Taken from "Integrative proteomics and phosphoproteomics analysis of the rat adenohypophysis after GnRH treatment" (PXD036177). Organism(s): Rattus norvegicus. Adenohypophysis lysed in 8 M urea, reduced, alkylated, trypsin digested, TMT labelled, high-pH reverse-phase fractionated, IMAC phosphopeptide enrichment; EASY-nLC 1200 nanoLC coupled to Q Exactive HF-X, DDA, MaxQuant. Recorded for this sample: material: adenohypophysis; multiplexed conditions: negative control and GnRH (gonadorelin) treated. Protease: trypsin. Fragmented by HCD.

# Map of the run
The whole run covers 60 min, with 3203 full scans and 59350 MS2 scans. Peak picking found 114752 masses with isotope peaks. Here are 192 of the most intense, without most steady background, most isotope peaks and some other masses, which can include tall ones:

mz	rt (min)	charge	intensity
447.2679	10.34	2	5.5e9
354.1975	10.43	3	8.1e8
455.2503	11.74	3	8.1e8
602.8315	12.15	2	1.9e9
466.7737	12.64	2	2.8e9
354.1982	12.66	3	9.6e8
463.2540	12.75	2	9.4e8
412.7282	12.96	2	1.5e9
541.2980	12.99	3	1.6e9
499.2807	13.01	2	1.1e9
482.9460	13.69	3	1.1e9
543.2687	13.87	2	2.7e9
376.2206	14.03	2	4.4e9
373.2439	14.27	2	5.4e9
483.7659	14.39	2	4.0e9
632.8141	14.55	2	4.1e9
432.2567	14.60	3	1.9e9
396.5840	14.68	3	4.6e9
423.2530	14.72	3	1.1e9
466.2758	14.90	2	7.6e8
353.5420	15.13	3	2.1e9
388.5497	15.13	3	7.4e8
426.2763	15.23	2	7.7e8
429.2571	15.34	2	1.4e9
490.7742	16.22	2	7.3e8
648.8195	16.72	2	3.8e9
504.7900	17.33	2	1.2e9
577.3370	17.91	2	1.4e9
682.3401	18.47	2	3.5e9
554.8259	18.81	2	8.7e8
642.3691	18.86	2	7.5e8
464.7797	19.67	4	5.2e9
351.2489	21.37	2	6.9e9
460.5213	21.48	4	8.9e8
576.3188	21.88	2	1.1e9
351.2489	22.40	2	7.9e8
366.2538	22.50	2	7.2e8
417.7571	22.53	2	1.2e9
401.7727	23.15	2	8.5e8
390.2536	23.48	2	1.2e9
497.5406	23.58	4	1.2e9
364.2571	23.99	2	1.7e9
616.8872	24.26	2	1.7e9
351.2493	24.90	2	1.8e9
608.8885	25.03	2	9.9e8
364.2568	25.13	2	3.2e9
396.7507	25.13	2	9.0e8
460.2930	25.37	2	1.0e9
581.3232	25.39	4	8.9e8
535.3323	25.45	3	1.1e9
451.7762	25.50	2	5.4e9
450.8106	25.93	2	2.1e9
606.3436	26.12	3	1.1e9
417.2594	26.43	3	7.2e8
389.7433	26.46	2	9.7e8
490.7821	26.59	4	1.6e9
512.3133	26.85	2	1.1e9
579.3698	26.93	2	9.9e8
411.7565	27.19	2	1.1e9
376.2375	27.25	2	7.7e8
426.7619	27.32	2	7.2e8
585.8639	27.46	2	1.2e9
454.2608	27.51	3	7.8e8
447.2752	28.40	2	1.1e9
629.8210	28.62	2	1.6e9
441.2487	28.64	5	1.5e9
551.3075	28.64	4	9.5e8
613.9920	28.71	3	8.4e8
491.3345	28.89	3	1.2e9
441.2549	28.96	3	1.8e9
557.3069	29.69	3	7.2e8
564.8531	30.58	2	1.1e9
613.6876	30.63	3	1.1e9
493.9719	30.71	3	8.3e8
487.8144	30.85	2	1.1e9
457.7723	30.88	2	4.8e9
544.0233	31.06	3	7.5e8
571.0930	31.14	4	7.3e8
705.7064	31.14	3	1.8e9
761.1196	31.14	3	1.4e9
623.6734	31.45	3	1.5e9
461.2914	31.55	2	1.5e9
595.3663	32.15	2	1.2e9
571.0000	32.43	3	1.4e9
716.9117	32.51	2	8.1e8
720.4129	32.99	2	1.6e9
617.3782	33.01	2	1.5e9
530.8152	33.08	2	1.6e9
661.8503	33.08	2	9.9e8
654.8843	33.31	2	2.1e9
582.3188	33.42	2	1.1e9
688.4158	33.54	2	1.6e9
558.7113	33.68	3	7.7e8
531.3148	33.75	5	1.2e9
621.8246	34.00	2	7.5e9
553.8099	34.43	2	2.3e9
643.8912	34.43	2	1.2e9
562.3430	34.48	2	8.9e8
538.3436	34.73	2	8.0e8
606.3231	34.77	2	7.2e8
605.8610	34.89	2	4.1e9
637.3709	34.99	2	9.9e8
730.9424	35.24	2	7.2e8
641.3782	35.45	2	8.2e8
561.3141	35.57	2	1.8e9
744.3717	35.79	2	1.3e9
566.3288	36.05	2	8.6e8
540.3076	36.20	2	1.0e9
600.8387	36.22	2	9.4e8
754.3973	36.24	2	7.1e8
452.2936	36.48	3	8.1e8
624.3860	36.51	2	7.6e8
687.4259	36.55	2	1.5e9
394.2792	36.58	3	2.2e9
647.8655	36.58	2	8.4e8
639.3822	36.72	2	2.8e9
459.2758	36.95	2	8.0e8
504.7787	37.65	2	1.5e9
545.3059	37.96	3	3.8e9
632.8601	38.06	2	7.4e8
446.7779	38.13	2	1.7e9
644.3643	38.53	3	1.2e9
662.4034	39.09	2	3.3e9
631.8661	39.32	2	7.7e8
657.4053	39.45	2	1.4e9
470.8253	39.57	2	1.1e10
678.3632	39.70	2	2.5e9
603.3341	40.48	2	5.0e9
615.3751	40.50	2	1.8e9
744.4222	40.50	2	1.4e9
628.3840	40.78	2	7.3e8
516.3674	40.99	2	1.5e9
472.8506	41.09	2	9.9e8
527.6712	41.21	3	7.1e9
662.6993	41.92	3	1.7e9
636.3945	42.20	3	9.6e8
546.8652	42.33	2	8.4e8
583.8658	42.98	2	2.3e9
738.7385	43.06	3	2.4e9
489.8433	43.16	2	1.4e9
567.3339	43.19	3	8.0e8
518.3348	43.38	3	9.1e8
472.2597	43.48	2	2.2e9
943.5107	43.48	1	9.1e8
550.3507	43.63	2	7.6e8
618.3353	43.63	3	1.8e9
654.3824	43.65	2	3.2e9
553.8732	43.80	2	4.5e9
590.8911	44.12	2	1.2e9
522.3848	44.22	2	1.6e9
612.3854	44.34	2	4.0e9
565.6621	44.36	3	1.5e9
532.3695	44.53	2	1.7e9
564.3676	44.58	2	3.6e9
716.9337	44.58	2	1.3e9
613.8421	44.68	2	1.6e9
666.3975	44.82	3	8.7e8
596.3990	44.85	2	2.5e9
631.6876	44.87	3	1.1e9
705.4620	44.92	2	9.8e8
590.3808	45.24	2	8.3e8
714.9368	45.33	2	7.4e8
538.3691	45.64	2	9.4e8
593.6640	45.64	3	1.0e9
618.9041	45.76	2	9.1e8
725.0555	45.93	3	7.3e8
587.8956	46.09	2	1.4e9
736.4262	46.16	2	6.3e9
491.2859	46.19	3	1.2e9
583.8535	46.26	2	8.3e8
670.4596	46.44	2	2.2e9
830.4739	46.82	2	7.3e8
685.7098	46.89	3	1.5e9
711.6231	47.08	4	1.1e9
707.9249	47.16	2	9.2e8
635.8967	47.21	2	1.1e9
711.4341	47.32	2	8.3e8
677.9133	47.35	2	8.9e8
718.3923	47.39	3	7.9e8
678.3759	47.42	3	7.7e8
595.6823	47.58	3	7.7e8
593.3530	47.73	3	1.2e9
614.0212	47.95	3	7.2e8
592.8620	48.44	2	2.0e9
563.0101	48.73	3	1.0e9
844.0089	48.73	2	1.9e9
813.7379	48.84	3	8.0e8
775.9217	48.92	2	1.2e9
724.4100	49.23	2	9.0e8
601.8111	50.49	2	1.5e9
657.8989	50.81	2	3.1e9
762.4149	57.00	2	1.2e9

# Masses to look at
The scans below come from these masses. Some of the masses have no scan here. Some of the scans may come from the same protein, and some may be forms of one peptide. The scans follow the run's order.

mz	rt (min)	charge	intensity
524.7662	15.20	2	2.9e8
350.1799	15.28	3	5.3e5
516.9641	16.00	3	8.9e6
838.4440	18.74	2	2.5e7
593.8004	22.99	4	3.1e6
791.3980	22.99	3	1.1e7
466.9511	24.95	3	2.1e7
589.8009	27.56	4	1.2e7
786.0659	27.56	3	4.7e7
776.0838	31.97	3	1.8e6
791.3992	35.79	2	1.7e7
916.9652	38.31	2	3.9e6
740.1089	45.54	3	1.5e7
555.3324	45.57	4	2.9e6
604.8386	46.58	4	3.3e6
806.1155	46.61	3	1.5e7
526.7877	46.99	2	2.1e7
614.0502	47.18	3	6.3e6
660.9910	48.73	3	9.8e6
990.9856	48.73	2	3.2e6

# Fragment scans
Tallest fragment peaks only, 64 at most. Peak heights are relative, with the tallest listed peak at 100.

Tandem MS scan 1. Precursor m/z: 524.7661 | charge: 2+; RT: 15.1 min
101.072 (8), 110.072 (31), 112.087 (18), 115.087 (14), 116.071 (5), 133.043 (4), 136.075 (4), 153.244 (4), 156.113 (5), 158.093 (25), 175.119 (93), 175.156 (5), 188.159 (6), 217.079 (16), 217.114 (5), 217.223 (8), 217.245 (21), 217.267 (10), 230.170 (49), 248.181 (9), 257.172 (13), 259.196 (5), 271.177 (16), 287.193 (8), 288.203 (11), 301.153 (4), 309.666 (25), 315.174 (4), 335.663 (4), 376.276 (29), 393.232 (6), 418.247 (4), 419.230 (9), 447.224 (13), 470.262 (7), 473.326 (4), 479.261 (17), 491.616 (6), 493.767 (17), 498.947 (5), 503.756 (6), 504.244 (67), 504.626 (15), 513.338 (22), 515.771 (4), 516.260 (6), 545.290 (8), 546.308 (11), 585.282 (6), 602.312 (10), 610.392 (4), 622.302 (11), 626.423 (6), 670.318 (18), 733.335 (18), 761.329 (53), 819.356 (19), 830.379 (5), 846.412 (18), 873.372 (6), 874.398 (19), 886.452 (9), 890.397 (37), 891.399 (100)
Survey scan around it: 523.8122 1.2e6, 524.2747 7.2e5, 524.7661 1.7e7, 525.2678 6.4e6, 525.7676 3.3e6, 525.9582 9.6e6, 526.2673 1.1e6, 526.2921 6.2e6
Interpretation: [+229.1629]-GC[+57.0215]GPC[+57.0215]LR (prob. 95%)
Assignments: 175.12 is y1 | 504.24 is b3 | 761.33 is b5 | 230.17 is cleaved tag | 158.09 is y1-NH3 | 733.34 is a5 | 112.09 is imm. R-NH3 | 271.18 is y2-NH3 | 447.22 is b2 | 288.20 is y2 | 602.31 is y5 | 419.23 is a2 | 287.19 is b1 | 545.29 is y4 | 585.28 is y5-NH3 | 259.20 is a1 | 133.04 is imm. C(cam)

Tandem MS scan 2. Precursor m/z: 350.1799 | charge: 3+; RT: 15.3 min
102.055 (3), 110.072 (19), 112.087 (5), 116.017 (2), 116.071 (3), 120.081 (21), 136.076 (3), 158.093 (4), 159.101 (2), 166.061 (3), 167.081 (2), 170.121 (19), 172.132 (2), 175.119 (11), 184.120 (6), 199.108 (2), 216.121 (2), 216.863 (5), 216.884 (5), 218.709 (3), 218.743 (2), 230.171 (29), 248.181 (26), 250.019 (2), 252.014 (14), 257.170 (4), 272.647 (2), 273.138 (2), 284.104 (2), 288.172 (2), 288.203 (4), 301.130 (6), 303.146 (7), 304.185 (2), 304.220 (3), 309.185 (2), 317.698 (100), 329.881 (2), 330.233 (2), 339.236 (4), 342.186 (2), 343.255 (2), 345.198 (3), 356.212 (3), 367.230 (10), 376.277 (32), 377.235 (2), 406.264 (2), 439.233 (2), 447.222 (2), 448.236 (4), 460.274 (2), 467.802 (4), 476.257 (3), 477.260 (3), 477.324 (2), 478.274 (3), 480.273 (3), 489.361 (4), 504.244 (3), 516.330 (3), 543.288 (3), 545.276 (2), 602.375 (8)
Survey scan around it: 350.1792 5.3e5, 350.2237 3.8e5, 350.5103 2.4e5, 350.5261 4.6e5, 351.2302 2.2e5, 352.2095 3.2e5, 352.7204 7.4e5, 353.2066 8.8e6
The same neutral mass as scan 1, at another charge and at about the same time. The peaks in common include scan 1's b2, b3, y1 and y2.
Interpretation: [+229.1629]-GC[+57.0215]GPC[+57.0215]LR (prob. 90%)
Assignments: 230.17 is cleaved tag | 175.12 is y1 | 112.09 is imm. R-NH3 | 288.20 is y2 | 158.09 is y1-NH3 | 448.24 is y3 | 504.24 is b3 | 447.22 is b2

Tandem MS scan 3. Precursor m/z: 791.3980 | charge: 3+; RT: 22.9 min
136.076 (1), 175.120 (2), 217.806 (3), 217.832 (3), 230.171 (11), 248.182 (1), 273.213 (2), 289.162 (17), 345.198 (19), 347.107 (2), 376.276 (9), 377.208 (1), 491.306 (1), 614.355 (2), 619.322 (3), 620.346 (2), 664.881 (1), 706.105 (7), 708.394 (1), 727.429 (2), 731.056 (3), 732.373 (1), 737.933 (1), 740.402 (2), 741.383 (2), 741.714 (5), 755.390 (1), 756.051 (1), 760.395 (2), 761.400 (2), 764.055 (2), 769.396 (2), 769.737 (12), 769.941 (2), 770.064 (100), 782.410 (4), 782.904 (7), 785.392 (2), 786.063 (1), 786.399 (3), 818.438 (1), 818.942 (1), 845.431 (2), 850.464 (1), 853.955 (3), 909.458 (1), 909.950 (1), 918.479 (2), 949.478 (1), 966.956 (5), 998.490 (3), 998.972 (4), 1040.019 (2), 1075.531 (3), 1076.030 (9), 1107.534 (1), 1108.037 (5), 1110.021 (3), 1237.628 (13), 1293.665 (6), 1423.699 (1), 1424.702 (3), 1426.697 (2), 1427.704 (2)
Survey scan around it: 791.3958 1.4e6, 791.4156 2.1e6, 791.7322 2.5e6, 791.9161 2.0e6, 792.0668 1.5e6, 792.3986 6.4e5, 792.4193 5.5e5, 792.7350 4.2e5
Interpretation: [+229.1629]-M[+15.9949]C[+57.0215]EAGYSTSYK[+229.1629]EDK[+229.1629] (prob. 90%)
Assignments: 770.06 is precursor-CH4SO^3 | 230.17 is cleaved tag | 376.28 is y1 | 998.97 is b13^2 | 998.49 is y13^2 | 853.96 is y11^2 | 785.39 is precursor-H2O^3 | 614.36 is y6^2 | 620.35 is y3 | 918.48 is y12^2 | 491.31 is y2 | 818.94 is y10^2 13C | 708.39 is y8^2 | 377.21 is b1 | 818.44 is y10^2 | 136.08 is imm. Y | 664.88 is y7^2

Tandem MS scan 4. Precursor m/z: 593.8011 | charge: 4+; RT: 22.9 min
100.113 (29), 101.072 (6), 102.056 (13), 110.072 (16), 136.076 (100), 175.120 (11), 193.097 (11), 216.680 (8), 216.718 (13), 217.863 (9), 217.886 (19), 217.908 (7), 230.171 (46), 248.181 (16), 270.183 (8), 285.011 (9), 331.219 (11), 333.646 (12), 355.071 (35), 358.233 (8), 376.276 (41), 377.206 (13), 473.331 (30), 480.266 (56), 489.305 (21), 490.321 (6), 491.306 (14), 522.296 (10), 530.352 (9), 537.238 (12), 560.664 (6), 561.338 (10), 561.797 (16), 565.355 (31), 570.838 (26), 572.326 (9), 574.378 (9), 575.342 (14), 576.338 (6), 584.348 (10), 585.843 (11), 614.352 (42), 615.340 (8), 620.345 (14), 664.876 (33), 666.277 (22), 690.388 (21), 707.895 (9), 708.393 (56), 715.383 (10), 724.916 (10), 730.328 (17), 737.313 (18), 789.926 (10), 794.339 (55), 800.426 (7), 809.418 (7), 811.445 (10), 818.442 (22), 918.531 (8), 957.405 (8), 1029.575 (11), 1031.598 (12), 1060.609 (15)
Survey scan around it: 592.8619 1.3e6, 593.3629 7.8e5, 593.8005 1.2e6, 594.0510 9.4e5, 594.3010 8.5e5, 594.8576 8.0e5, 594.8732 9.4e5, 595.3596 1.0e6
The same neutral mass as scan 3, at another charge and at about the same time. Shared peaks include that scan's b1, y1, y2, y3, y6^2, y7^2, y8^2 and y10^2.
Interpretation: [+229.1629]-M[+15.9949]C[+57.0215]EAGYSTSYK[+229.1629]EDK[+229.1629] (prob. 99%)
Assignments: 136.08 is imm. Y | 708.39 is y8^2 | 794.34 is b5 | 230.17 is cleaved tag | 614.35 is y6^2 | 376.28 is y1 | 664.88 is y7^2 | 570.84 is y5^2 | 666.28 is b3 | 818.44 is y10^2 | 489.31 is y4^2 | 737.31 is b4 | 491.31 is y2 | 620.35 is y3 | 102.06 is imm. E | 377.21 is b1 | 537.24 is b2 | 789.93 is y9^2 | 957.41 is b6 | 809.42 is y10-H2O^2

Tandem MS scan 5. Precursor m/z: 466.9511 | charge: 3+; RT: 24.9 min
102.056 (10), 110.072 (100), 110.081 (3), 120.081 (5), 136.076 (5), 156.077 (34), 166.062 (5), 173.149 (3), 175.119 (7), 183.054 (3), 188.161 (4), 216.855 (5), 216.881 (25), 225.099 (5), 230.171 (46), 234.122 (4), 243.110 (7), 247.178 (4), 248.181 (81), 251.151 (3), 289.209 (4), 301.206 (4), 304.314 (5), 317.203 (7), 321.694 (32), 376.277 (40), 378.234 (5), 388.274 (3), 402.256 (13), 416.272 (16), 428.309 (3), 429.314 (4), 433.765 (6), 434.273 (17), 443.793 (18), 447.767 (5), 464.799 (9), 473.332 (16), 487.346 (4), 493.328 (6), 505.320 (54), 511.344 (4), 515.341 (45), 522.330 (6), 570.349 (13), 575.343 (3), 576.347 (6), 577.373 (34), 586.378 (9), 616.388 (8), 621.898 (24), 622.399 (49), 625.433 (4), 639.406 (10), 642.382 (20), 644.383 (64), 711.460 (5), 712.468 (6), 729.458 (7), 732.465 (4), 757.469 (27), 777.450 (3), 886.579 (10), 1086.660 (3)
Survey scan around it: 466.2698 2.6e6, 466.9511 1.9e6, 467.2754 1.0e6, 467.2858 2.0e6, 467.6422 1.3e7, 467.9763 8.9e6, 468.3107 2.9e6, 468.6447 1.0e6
Interpretation: [+229.1629]-ATIEIHEK[+229.1629] (prob. 99%)
Assignments: 110.07 is imm. H | 644.38 is b4 | 505.32 is y2 | 230.17 is cleaved tag | 515.34 is b3 | 376.28 is y1 | 321.69 is y3^2 | 757.47 is b5 | 642.38 is y3 | 402.26 is b2 | 102.06 is imm. E | 616.39 is a4 | 378.23 is y4^2 | 447.77 is b6^2 | 487.35 is a3 | 301.21 is b1 | 251.15 is internal IH

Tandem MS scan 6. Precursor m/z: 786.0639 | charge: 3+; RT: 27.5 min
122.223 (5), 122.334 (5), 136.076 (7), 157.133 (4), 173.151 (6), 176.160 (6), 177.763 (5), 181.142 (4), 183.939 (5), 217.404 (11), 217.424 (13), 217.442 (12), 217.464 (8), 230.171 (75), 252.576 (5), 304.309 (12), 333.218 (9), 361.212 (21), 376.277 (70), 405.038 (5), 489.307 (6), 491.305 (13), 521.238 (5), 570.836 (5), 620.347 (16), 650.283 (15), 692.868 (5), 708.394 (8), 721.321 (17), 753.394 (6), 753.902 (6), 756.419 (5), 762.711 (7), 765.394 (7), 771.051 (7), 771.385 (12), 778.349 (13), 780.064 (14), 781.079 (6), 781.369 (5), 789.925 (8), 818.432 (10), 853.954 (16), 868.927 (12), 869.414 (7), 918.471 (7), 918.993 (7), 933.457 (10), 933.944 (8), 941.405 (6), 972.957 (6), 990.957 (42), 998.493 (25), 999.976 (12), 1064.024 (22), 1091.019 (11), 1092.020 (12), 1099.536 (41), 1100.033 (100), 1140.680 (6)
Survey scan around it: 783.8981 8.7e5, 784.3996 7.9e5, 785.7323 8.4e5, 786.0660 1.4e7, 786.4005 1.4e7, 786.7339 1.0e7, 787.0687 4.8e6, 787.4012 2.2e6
Compared with scan 3, this peptide measures about 16.00 Da lighter. Recurring here: that scan's y1, y2, y3, y8^2, y10^2, y11^2, y12^2 and y13^2. Shifted by that mass, divided by the ion's charge: that scan's b1 to 361.21, b13^2 to 990.96.
Interpretation: [+229.1629]-MC[+57.0215]EAGYSTSYK[+229.1629]EDK[+229.1629] (prob. 99%)
Assignments: 230.17 is cleaved tag | 376.28 is y1 | 990.96 is b13^2 | 998.49 is y13^2 | 361.21 is b1 | 721.32 is b4 | 853.95 is y11^2 | 620.35 is y3 | 650.28 is b3 | 780.06 is precursor-H2O^3 | 491.31 is y2 | 778.35 is b5 | 868.93 is b11^2 | 933.46 is b12^2 | 818.43 is y10^2 | 333.22 is a1 | 789.93 is y9^2 | 708.39 is y8^2 | 136.08 is imm. Y | 918.47 is y12^2 | 1140.68 is y5 | 941.41 is b6 | 489.31 is y4^2 | 570.84 is y5^2 | 521.24 is b2

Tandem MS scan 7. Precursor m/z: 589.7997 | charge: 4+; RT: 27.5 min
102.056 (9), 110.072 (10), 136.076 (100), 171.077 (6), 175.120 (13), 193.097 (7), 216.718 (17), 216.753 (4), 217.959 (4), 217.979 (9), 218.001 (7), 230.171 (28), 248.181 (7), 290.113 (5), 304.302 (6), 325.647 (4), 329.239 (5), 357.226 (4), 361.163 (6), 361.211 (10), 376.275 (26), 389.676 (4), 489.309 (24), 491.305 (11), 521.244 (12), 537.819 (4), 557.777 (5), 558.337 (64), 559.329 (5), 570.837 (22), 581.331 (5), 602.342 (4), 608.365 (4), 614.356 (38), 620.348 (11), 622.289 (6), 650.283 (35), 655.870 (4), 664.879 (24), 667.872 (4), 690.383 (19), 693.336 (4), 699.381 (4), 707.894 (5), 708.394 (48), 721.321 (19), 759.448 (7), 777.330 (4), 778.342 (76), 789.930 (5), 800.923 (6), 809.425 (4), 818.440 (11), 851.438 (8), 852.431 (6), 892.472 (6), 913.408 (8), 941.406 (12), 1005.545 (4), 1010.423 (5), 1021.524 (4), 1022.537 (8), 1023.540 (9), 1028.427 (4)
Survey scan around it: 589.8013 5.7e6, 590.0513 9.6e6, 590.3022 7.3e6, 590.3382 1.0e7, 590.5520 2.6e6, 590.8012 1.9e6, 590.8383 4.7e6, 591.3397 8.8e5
The same neutral mass as scan 6, in a different charge state and at about the same time. Shared peaks include scan 6's y1, y2, y3, y4^2, y5^2, y8^2, y9^2 and y10^2.
Interpretation: [+229.1629]-MC[+57.0215]EAGYSTSYK[+229.1629]EDK[+229.1629] (prob. 99%)
Assignments: 136.08 is imm. Y | 778.34 is b5 | 708.39 is y8^2 | 614.36 is y6^2 | 650.28 is b3 | 230.17 is cleaved tag | 376.28 is y1 | 489.31 is y4^2 | 664.88 is y7^2 | 570.84 is y5^2 | 721.32 is b4 | 521.24 is b2 | 941.41 is b6 | 818.44 is y10^2 | 620.35 is y3 | 491.31 is y2 | 361.21 is b1 | 102.06 is imm. E | 913.41 is a6 | 622.29 is a3 | 789.93 is y9^2 | 1010.42 is b7-H2O | 608.37 is internal SYK[+229.1629] | 655.87 is y7-H2O^2 | 1028.43 is b7 | 602.34 is y3-H2O | 809.43 is y10-H2O^2 | 699.38 is y8-H2O^2

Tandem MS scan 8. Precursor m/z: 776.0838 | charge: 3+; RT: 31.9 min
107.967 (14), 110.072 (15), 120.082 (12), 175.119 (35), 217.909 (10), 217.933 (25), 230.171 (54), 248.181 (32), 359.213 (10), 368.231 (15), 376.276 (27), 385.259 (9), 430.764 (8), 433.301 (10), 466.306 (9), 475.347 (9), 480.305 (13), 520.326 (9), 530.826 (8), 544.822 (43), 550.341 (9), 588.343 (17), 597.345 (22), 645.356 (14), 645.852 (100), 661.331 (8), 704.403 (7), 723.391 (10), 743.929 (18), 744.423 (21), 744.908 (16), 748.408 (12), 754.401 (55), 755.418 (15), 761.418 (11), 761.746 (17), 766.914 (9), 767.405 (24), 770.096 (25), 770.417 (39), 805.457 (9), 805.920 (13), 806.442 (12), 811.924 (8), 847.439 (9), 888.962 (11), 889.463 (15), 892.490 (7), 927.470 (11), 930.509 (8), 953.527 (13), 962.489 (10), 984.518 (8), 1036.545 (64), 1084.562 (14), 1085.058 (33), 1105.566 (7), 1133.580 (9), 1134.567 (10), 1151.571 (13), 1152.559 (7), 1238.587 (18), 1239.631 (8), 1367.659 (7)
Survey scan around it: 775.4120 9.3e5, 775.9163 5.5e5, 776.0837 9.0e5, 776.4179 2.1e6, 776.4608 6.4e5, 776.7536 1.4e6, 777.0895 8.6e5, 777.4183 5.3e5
Interpretation: [+229.1629]-EK[+229.1629]GSVESN[+0.9840]GSSTATFPLR (prob. 99%)
Assignments: 645.85 is b8^2 | 1036.55 is y10 | 230.17 is cleaved tag | 544.82 is b6^2 | 770.42 is precursor-NH3^3 | 175.12 is y1 | 588.34 is b7^2 | 889.46 is b14-H2O^2 13C | 368.23 is y3-NH3 | 1151.57 is y11 | 480.31 is b5^2 | 120.08 is imm. F | 888.96 is b14-H2O^2 | 359.21 is b1 | 962.49 is y9-NH3 | 847.44 is b13^2 | 385.26 is y3 | 805.46 is y7 | 430.76 is b4^2 | 811.92 is b12^2 | 984.52 is y17^2 | 704.40 is y6 | 892.49 is y8 | 1367.66 is y13

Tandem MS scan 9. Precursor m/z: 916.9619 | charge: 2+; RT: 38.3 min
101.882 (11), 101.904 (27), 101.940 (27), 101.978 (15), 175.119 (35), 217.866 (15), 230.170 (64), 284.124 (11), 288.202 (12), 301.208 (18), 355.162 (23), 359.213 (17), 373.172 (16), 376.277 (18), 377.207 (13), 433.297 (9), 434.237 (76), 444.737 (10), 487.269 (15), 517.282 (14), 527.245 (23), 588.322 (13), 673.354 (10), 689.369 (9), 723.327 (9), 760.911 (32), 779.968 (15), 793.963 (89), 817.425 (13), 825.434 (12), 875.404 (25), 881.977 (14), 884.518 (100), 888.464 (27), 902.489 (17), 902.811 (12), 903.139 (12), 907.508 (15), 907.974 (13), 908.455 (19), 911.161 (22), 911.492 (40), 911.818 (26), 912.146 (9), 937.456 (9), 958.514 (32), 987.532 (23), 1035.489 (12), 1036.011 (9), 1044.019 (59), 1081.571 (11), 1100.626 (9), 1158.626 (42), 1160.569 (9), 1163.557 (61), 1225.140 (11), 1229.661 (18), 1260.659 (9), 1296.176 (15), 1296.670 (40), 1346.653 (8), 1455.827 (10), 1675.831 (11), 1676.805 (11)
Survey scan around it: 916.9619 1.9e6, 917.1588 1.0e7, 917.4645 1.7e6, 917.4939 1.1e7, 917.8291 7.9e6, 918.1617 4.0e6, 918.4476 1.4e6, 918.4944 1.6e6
Interpretation: [+229.1629]-EQWSN[+0.9840]C[+57.0215]PTIAQIR (prob. 45%)
Assignments: 230.17 is cleaved tag | 175.12 is y1 | 958.51 is y8 | 875.40 is b5 | 908.46 is precursor-NH3^2 | 359.21 is b1 | 487.27 is b2 | 288.20 is y2 | 673.35 is b3 | 1160.57 is y10 | 1346.65 is y11

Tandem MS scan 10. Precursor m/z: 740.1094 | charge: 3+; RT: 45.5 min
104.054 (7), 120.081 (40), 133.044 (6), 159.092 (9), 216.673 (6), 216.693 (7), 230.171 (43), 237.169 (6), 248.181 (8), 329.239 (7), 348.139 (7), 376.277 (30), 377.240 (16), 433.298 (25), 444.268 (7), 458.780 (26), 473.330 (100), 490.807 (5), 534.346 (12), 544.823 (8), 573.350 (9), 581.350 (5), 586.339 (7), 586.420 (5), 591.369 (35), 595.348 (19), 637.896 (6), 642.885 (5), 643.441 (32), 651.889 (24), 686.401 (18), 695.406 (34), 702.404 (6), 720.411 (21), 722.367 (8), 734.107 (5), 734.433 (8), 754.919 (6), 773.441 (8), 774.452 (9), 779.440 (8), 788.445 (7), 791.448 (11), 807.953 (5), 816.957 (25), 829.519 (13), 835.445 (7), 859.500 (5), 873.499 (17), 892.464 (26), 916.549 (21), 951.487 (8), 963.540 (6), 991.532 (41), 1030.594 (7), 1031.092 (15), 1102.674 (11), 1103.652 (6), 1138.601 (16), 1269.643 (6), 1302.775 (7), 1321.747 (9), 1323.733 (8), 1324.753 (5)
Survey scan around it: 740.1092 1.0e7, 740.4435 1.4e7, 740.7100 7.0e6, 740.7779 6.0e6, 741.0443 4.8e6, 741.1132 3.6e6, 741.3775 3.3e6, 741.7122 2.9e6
Interpretation: [+229.1629]-VDK[+229.1629]DTATLSWGLPK[+229.1629] (prob. 99%)
Assignments: 473.33 is y2 | 230.17 is cleaved tag | 695.41 is b9^2 | 643.44 is y4 | 376.28 is y1 | 458.78 is b4^2 | 816.96 is b11^2 | 651.89 is b8^2 | 916.55 is b4 | 595.35 is b7^2 | 686.40 is b9-H2O^2 | 873.50 is b12^2 | 829.52 is y5 | 159.09 is imm. W | 779.44 is b10-H2O^2 | 734.43 is precursor-NH3^3 | 544.82 is b6^2 | 329.24 is b1 | 1302.78 is b8 | 586.34 is b7-H2O^2 | 788.45 is b10^2 | 444.27 is b2 | 237.17 is y2^2 | 807.95 is b11-H2O^2 | 734.11 is precursor-H2O^3 | 586.42 is y3 | 642.89 is b8-H2O^2

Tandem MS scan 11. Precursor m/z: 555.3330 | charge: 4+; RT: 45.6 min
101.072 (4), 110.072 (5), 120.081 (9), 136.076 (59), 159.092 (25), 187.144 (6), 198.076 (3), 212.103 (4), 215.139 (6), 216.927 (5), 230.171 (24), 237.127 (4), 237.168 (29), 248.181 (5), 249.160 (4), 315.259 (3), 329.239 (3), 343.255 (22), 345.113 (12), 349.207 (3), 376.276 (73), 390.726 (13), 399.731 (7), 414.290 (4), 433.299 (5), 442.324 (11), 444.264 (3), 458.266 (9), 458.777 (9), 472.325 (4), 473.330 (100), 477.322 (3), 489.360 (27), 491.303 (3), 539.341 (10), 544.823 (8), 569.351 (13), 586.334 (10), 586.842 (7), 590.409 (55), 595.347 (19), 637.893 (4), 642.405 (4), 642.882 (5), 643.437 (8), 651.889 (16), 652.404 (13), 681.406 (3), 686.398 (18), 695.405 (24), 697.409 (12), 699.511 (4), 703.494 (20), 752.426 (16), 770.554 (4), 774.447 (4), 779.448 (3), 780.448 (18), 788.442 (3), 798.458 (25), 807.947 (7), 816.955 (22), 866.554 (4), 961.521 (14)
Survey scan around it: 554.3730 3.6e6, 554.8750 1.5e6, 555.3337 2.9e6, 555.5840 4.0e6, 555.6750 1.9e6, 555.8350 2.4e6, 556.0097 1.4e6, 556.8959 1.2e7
The same neutral mass as scan 10, in a different charge state and at about the same time. The peaks in common include scan 10's b8^2, b9^2, b10^2, b11^2, y1, y2, y2^2 and y4.
Interpretation: [+229.1629]-VDK[+229.1629]DTATLSWGLPK[+229.1629] (prob. 99%)
Assignments: 473.33 is y2 | 376.28 is y1 | 237.17 is y2^2 | 159.09 is imm. W | 695.41 is b9^2 | 230.17 is cleaved tag | 816.96 is b11^2 | 595.35 is b7^2 | 686.40 is b9-H2O^2 | 651.89 is b8^2 | 458.78 is b4^2 | 643.44 is y4 | 544.82 is b6^2 | 807.95 is b11-H2O^2 | 187.14 is internal TL-CO | 215.14 is internal TL | 642.88 is b8-H2O^2 | 329.24 is b1 | 788.44 is b10^2 | 444.26 is b2

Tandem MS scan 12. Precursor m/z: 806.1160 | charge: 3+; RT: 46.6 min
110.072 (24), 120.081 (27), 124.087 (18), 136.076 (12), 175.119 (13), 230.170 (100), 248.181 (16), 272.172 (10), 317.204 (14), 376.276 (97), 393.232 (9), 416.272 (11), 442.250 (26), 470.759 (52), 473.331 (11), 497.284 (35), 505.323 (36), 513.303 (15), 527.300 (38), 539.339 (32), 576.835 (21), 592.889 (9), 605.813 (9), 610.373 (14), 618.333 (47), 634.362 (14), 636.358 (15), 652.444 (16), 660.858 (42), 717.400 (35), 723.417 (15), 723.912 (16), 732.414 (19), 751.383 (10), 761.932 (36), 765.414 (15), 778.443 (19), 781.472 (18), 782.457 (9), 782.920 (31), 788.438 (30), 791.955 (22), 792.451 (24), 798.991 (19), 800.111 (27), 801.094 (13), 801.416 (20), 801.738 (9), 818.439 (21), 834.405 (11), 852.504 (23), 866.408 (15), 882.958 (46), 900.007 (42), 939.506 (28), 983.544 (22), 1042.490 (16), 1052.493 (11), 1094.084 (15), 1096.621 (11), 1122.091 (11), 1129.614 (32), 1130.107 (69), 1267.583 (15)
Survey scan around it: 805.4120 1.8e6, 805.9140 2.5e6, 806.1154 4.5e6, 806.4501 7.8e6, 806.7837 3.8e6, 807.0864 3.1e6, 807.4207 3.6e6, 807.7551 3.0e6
Interpretation: [+229.1629]-SVSDSEK[+229.1629]EIMAEIYK[+229.1629] (prob. 99%)
Assignments: 230.17 is cleaved tag | 376.28 is y1 | 618.33 is b4 | 882.96 is b12^2 | 660.86 is b8^2 | 900.01 is y11^2 | 717.40 is b9^2 | 539.34 is y2 | 782.92 is b10^2 | 939.51 is b13^2 | 800.11 is precursor-H2O^3 | 852.50 is y5 | 983.54 is y6 | 818.44 is b11^2 | 781.47 is y4 | 317.20 is b1 | 136.08 is imm. Y | 1096.62 is y7 | 416.27 is b2 | 834.41 is b6

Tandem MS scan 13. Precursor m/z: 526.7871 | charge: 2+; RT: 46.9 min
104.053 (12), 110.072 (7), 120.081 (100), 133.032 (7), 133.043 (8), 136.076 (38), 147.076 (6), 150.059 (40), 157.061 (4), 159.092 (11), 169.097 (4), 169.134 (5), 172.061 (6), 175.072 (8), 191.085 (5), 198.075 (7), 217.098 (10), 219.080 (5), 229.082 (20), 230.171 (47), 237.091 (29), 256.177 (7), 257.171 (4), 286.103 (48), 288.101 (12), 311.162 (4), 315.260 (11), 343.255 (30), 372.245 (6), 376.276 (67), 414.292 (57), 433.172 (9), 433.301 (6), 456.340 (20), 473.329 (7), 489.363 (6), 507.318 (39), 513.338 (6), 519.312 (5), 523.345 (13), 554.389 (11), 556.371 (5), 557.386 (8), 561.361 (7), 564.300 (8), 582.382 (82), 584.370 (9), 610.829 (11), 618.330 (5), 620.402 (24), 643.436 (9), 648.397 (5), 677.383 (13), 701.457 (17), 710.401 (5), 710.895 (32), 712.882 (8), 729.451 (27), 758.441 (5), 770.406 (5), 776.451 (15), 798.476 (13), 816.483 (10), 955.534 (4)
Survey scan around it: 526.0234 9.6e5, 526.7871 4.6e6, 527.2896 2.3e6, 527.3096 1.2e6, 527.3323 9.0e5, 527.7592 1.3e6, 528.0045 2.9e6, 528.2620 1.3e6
Interpretation: [+229.1629]-IAPAFSSM (prob. 99%)
Assignments: 120.08 is imm. F | 582.38 is b4 | 414.29 is b2 | 230.17 is cleaved tag | 150.06 is y1 | 343.26 is b1 | 237.09 is y2 | 729.45 is b5 | 701.46 is a5 | 798.48 is b6-H2O | 104.05 is imm. M | 554.39 is a4 | 315.26 is a1 | 816.48 is b6 | 219.08 is y2-H2O

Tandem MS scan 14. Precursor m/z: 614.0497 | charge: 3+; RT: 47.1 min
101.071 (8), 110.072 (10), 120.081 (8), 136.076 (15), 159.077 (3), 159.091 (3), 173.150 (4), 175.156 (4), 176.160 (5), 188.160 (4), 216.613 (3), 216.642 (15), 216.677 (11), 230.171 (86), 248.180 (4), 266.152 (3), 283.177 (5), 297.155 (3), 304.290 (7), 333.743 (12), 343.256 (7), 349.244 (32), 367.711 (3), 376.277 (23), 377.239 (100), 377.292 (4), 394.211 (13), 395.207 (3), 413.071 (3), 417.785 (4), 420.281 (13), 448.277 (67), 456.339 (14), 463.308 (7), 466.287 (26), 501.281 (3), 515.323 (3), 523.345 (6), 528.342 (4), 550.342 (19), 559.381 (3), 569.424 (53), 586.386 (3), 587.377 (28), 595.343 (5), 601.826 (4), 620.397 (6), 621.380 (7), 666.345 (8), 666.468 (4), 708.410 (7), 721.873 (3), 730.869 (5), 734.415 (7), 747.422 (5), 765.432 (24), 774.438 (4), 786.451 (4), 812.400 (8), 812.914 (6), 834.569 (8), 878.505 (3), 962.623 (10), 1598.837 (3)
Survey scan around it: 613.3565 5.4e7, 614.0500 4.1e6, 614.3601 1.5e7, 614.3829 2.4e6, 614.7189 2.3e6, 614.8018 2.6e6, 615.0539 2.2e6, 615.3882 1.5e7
Interpretation: [+229.1629]-LLLPPAQIGSASSK[+229.1629] (prob. 99%)
Assignments: 230.17 is cleaved tag | 569.42 is b3 | 765.43 is y6 | 376.28 is y1 | 550.34 is y3 | 456.34 is b2 | 394.21 is internal PPAQ | 962.62 is b7 | 834.57 is b6 | 101.07 is imm. Q | 343.26 is b1 | 621.38 is y4 | 708.41 is y5 | 463.31 is y2 | 747.42 is y6-H2O | 666.47 is b4 | 297.16 is internal PAQ | 878.51 is y7 | 266.15 is internal PPA

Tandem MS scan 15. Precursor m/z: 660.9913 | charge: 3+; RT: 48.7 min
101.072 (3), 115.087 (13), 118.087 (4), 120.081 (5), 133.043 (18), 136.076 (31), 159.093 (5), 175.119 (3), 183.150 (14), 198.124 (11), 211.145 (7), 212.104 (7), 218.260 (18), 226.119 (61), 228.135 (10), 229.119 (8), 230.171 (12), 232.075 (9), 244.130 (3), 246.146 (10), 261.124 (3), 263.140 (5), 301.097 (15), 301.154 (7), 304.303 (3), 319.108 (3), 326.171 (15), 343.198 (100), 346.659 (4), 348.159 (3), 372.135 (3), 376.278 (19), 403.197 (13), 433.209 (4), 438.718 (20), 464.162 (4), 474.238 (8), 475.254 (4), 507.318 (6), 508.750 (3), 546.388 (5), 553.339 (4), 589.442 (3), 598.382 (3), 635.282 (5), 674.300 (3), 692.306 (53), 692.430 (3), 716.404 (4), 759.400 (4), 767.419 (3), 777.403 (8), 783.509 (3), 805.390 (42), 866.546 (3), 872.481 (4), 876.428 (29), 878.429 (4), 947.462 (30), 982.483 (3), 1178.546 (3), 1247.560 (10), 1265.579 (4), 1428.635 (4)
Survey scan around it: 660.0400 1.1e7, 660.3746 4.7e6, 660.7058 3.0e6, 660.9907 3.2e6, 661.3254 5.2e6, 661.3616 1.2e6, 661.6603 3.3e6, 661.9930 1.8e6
Interpretation: [+229.1629]-NMC[+57.0215]GLAAC[+57.0215]ASYPIPQV (prob. 99%)
Assignments: 343.20 is y3 | 226.12 is internal PQ | 692.31 is b4 | 805.39 is b5 | 136.08 is imm. Y | 947.46 is b7 | 876.43 is b6 | 133.04 is imm. C(cam) | 301.10 is internal C[+57.0215]AS-H2O | 326.17 is y3-NH3 | 183.15 is internal PI-CO | 230.17 is cleaved tag | 198.12 is internal PQ-CO | 228.14 is y2-H2O | 1247.56 is b10-H2O | 246.15 is y2 | 232.08 is internal AC[+57.0215] | 229.12 is y2-NH3 | 777.40 is a5 | 211.15 is internal PI | 635.28 is b3 | 553.34 is y5 | 716.40 is y6 | 1265.58 is b10 | 1428.64 is b11 | 118.09 is y1 | 475.25 is b2 | 101.07 is imm. Q | 1178.55 is b9 | 348.16 is internal SYP | 319.11 is internal C[+57.0215]AS | 261.12 is internal YP | 674.30 is b4-H2O

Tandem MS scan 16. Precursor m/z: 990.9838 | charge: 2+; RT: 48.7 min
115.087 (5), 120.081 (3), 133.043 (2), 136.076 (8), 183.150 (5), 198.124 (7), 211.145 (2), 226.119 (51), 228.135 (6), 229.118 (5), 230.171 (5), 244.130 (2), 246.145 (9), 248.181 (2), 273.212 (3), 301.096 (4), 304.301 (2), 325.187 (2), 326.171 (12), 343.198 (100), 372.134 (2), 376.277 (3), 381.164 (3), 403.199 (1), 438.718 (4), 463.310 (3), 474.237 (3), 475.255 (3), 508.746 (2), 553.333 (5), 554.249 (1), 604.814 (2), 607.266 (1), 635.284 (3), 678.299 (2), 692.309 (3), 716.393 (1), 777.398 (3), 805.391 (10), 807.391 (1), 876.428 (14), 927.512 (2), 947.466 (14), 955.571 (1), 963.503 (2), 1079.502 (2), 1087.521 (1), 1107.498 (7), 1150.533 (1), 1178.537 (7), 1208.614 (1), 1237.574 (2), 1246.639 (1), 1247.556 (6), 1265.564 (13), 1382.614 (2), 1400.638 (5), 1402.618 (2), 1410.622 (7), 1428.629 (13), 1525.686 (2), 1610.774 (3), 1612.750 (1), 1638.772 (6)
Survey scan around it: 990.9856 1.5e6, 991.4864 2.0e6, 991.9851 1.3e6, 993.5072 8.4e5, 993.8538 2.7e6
Same neutral mass as scan 15, at another charge and at about the same time. The peaks in common include scan 15's b7, b9, b10, b11, y2, y3, y5 and y6.
Interpretation: [+229.1629]-NMC[+57.0215]GLAAC[+57.0215]ASYPIPQV (prob. 99%)
Assignments: 343.20 is y3 | 226.12 is internal PQ | 876.43 is b6 | 947.47 is b7 | 1428.63 is b11 | 1265.56 is b10 | 326.17 is y3-NH3 | 805.39 is b5 | 246.15 is y2 | 136.08 is imm. Y | 1410.62 is b11-H2O | 1107.50 is b8 | 198.12 is internal PQ-CO | 1178.54 is b9 | 228.14 is y2-H2O | 1247.56 is b10-H2O | 1638.77 is b13 | 230.17 is cleaved tag | 1400.64 is a11 | 553.33 is y5 | 229.12 is y2-NH3 | 183.15 is internal PI-CO | 692.31 is b4 | 635.28 is b3 | 475.26 is b2 | 1610.77 is a13 | 777.40 is a5 | 1525.69 is b12 | 1079.50 is a8 | 325.19 is y3-H2O | 133.04 is imm. C(cam) | 211.15 is internal PI | 1237.57 is a10 | 1087.52 is y10-H2O | 716.39 is y6 | 1150.53 is a9

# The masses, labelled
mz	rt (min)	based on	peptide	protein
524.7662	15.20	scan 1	[+229.1629]-GC[+57.0215]GPC[+57.0215]LR	Txnl1
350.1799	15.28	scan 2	[+229.1629]-GC[+57.0215]GPC[+57.0215]LR	Txnl1
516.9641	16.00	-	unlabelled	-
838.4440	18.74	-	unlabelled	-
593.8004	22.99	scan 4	[+229.1629]-M[+15.9949]C[+57.0215]EAGYSTSYK[+229.1629]EDK[+229.1629]	Ctsb
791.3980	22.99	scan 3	[+229.1629]-M[+15.9949]C[+57.0215]EAGYSTSYK[+229.1629]EDK[+229.1629]	Ctsb
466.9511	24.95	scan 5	[+229.1629]-ATIEIHEK[+229.1629]	Chl1
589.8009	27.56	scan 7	[+229.1629]-MC[+57.0215]EAGYSTSYK[+229.1629]EDK[+229.1629]	Ctsb
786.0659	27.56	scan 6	[+229.1629]-MC[+57.0215]EAGYSTSYK[+229.1629]EDK[+229.1629]	Ctsb
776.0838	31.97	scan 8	[+229.1629]-EK[+229.1629]GSVESN[+0.9840]GSSTATFPLR	Chl1
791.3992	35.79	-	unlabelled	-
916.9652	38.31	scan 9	[+229.1629]-EQWSN[+0.9840]C[+57.0215]PTIAQIR (only a guess)	Ctsb, if the peptide is right
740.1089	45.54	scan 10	[+229.1629]-VDK[+229.1629]DTATLSWGLPK[+229.1629]	Chl1
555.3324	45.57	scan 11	[+229.1629]-VDK[+229.1629]DTATLSWGLPK[+229.1629]	Chl1
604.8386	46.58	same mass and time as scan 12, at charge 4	[+229.1629]-SVSDSEK[+229.1629]EIMAEIYK[+229.1629]	Ctsb
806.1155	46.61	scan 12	[+229.1629]-SVSDSEK[+229.1629]EIMAEIYK[+229.1629]	Ctsb
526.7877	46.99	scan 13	[+229.1629]-IAPAFSSM	Txnl1
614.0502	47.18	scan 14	[+229.1629]-LLLPPAQIGSASSK[+229.1629]	Chl1
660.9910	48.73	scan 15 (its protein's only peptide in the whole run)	[+229.1629]-NMC[+57.0215]GLAAC[+57.0215]ASYPIPQV	Ctsh (rests on one peptide)
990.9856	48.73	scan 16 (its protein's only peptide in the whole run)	[+229.1629]-NMC[+57.0215]GLAAC[+57.0215]ASYPIPQV	Ctsh (rests on one peptide)

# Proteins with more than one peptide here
- Scans 1, 2 and 13: 2 peptides of Thioredoxin-like protein 1 (Txnl1, Q920J4). These scans cover residues 33-47 of its 289 residues.
- Scans 3, 4, 6, 7 and 12: 2 peptides of Cathepsin B (Ctsb, P00787). These scans cover residues 210-223 and 231-245 of its 339 residues. Scan 9 may belong here too.
- Scans 5, 8, 10, 11 and 14: 4 peptides of Neural cell adhesion molecule L1-like protein (Chl1, A0A8I6A9A6). These scans cover residues 252-265, 301-308, 942-955 and 1152-1169 of its 1170 residues.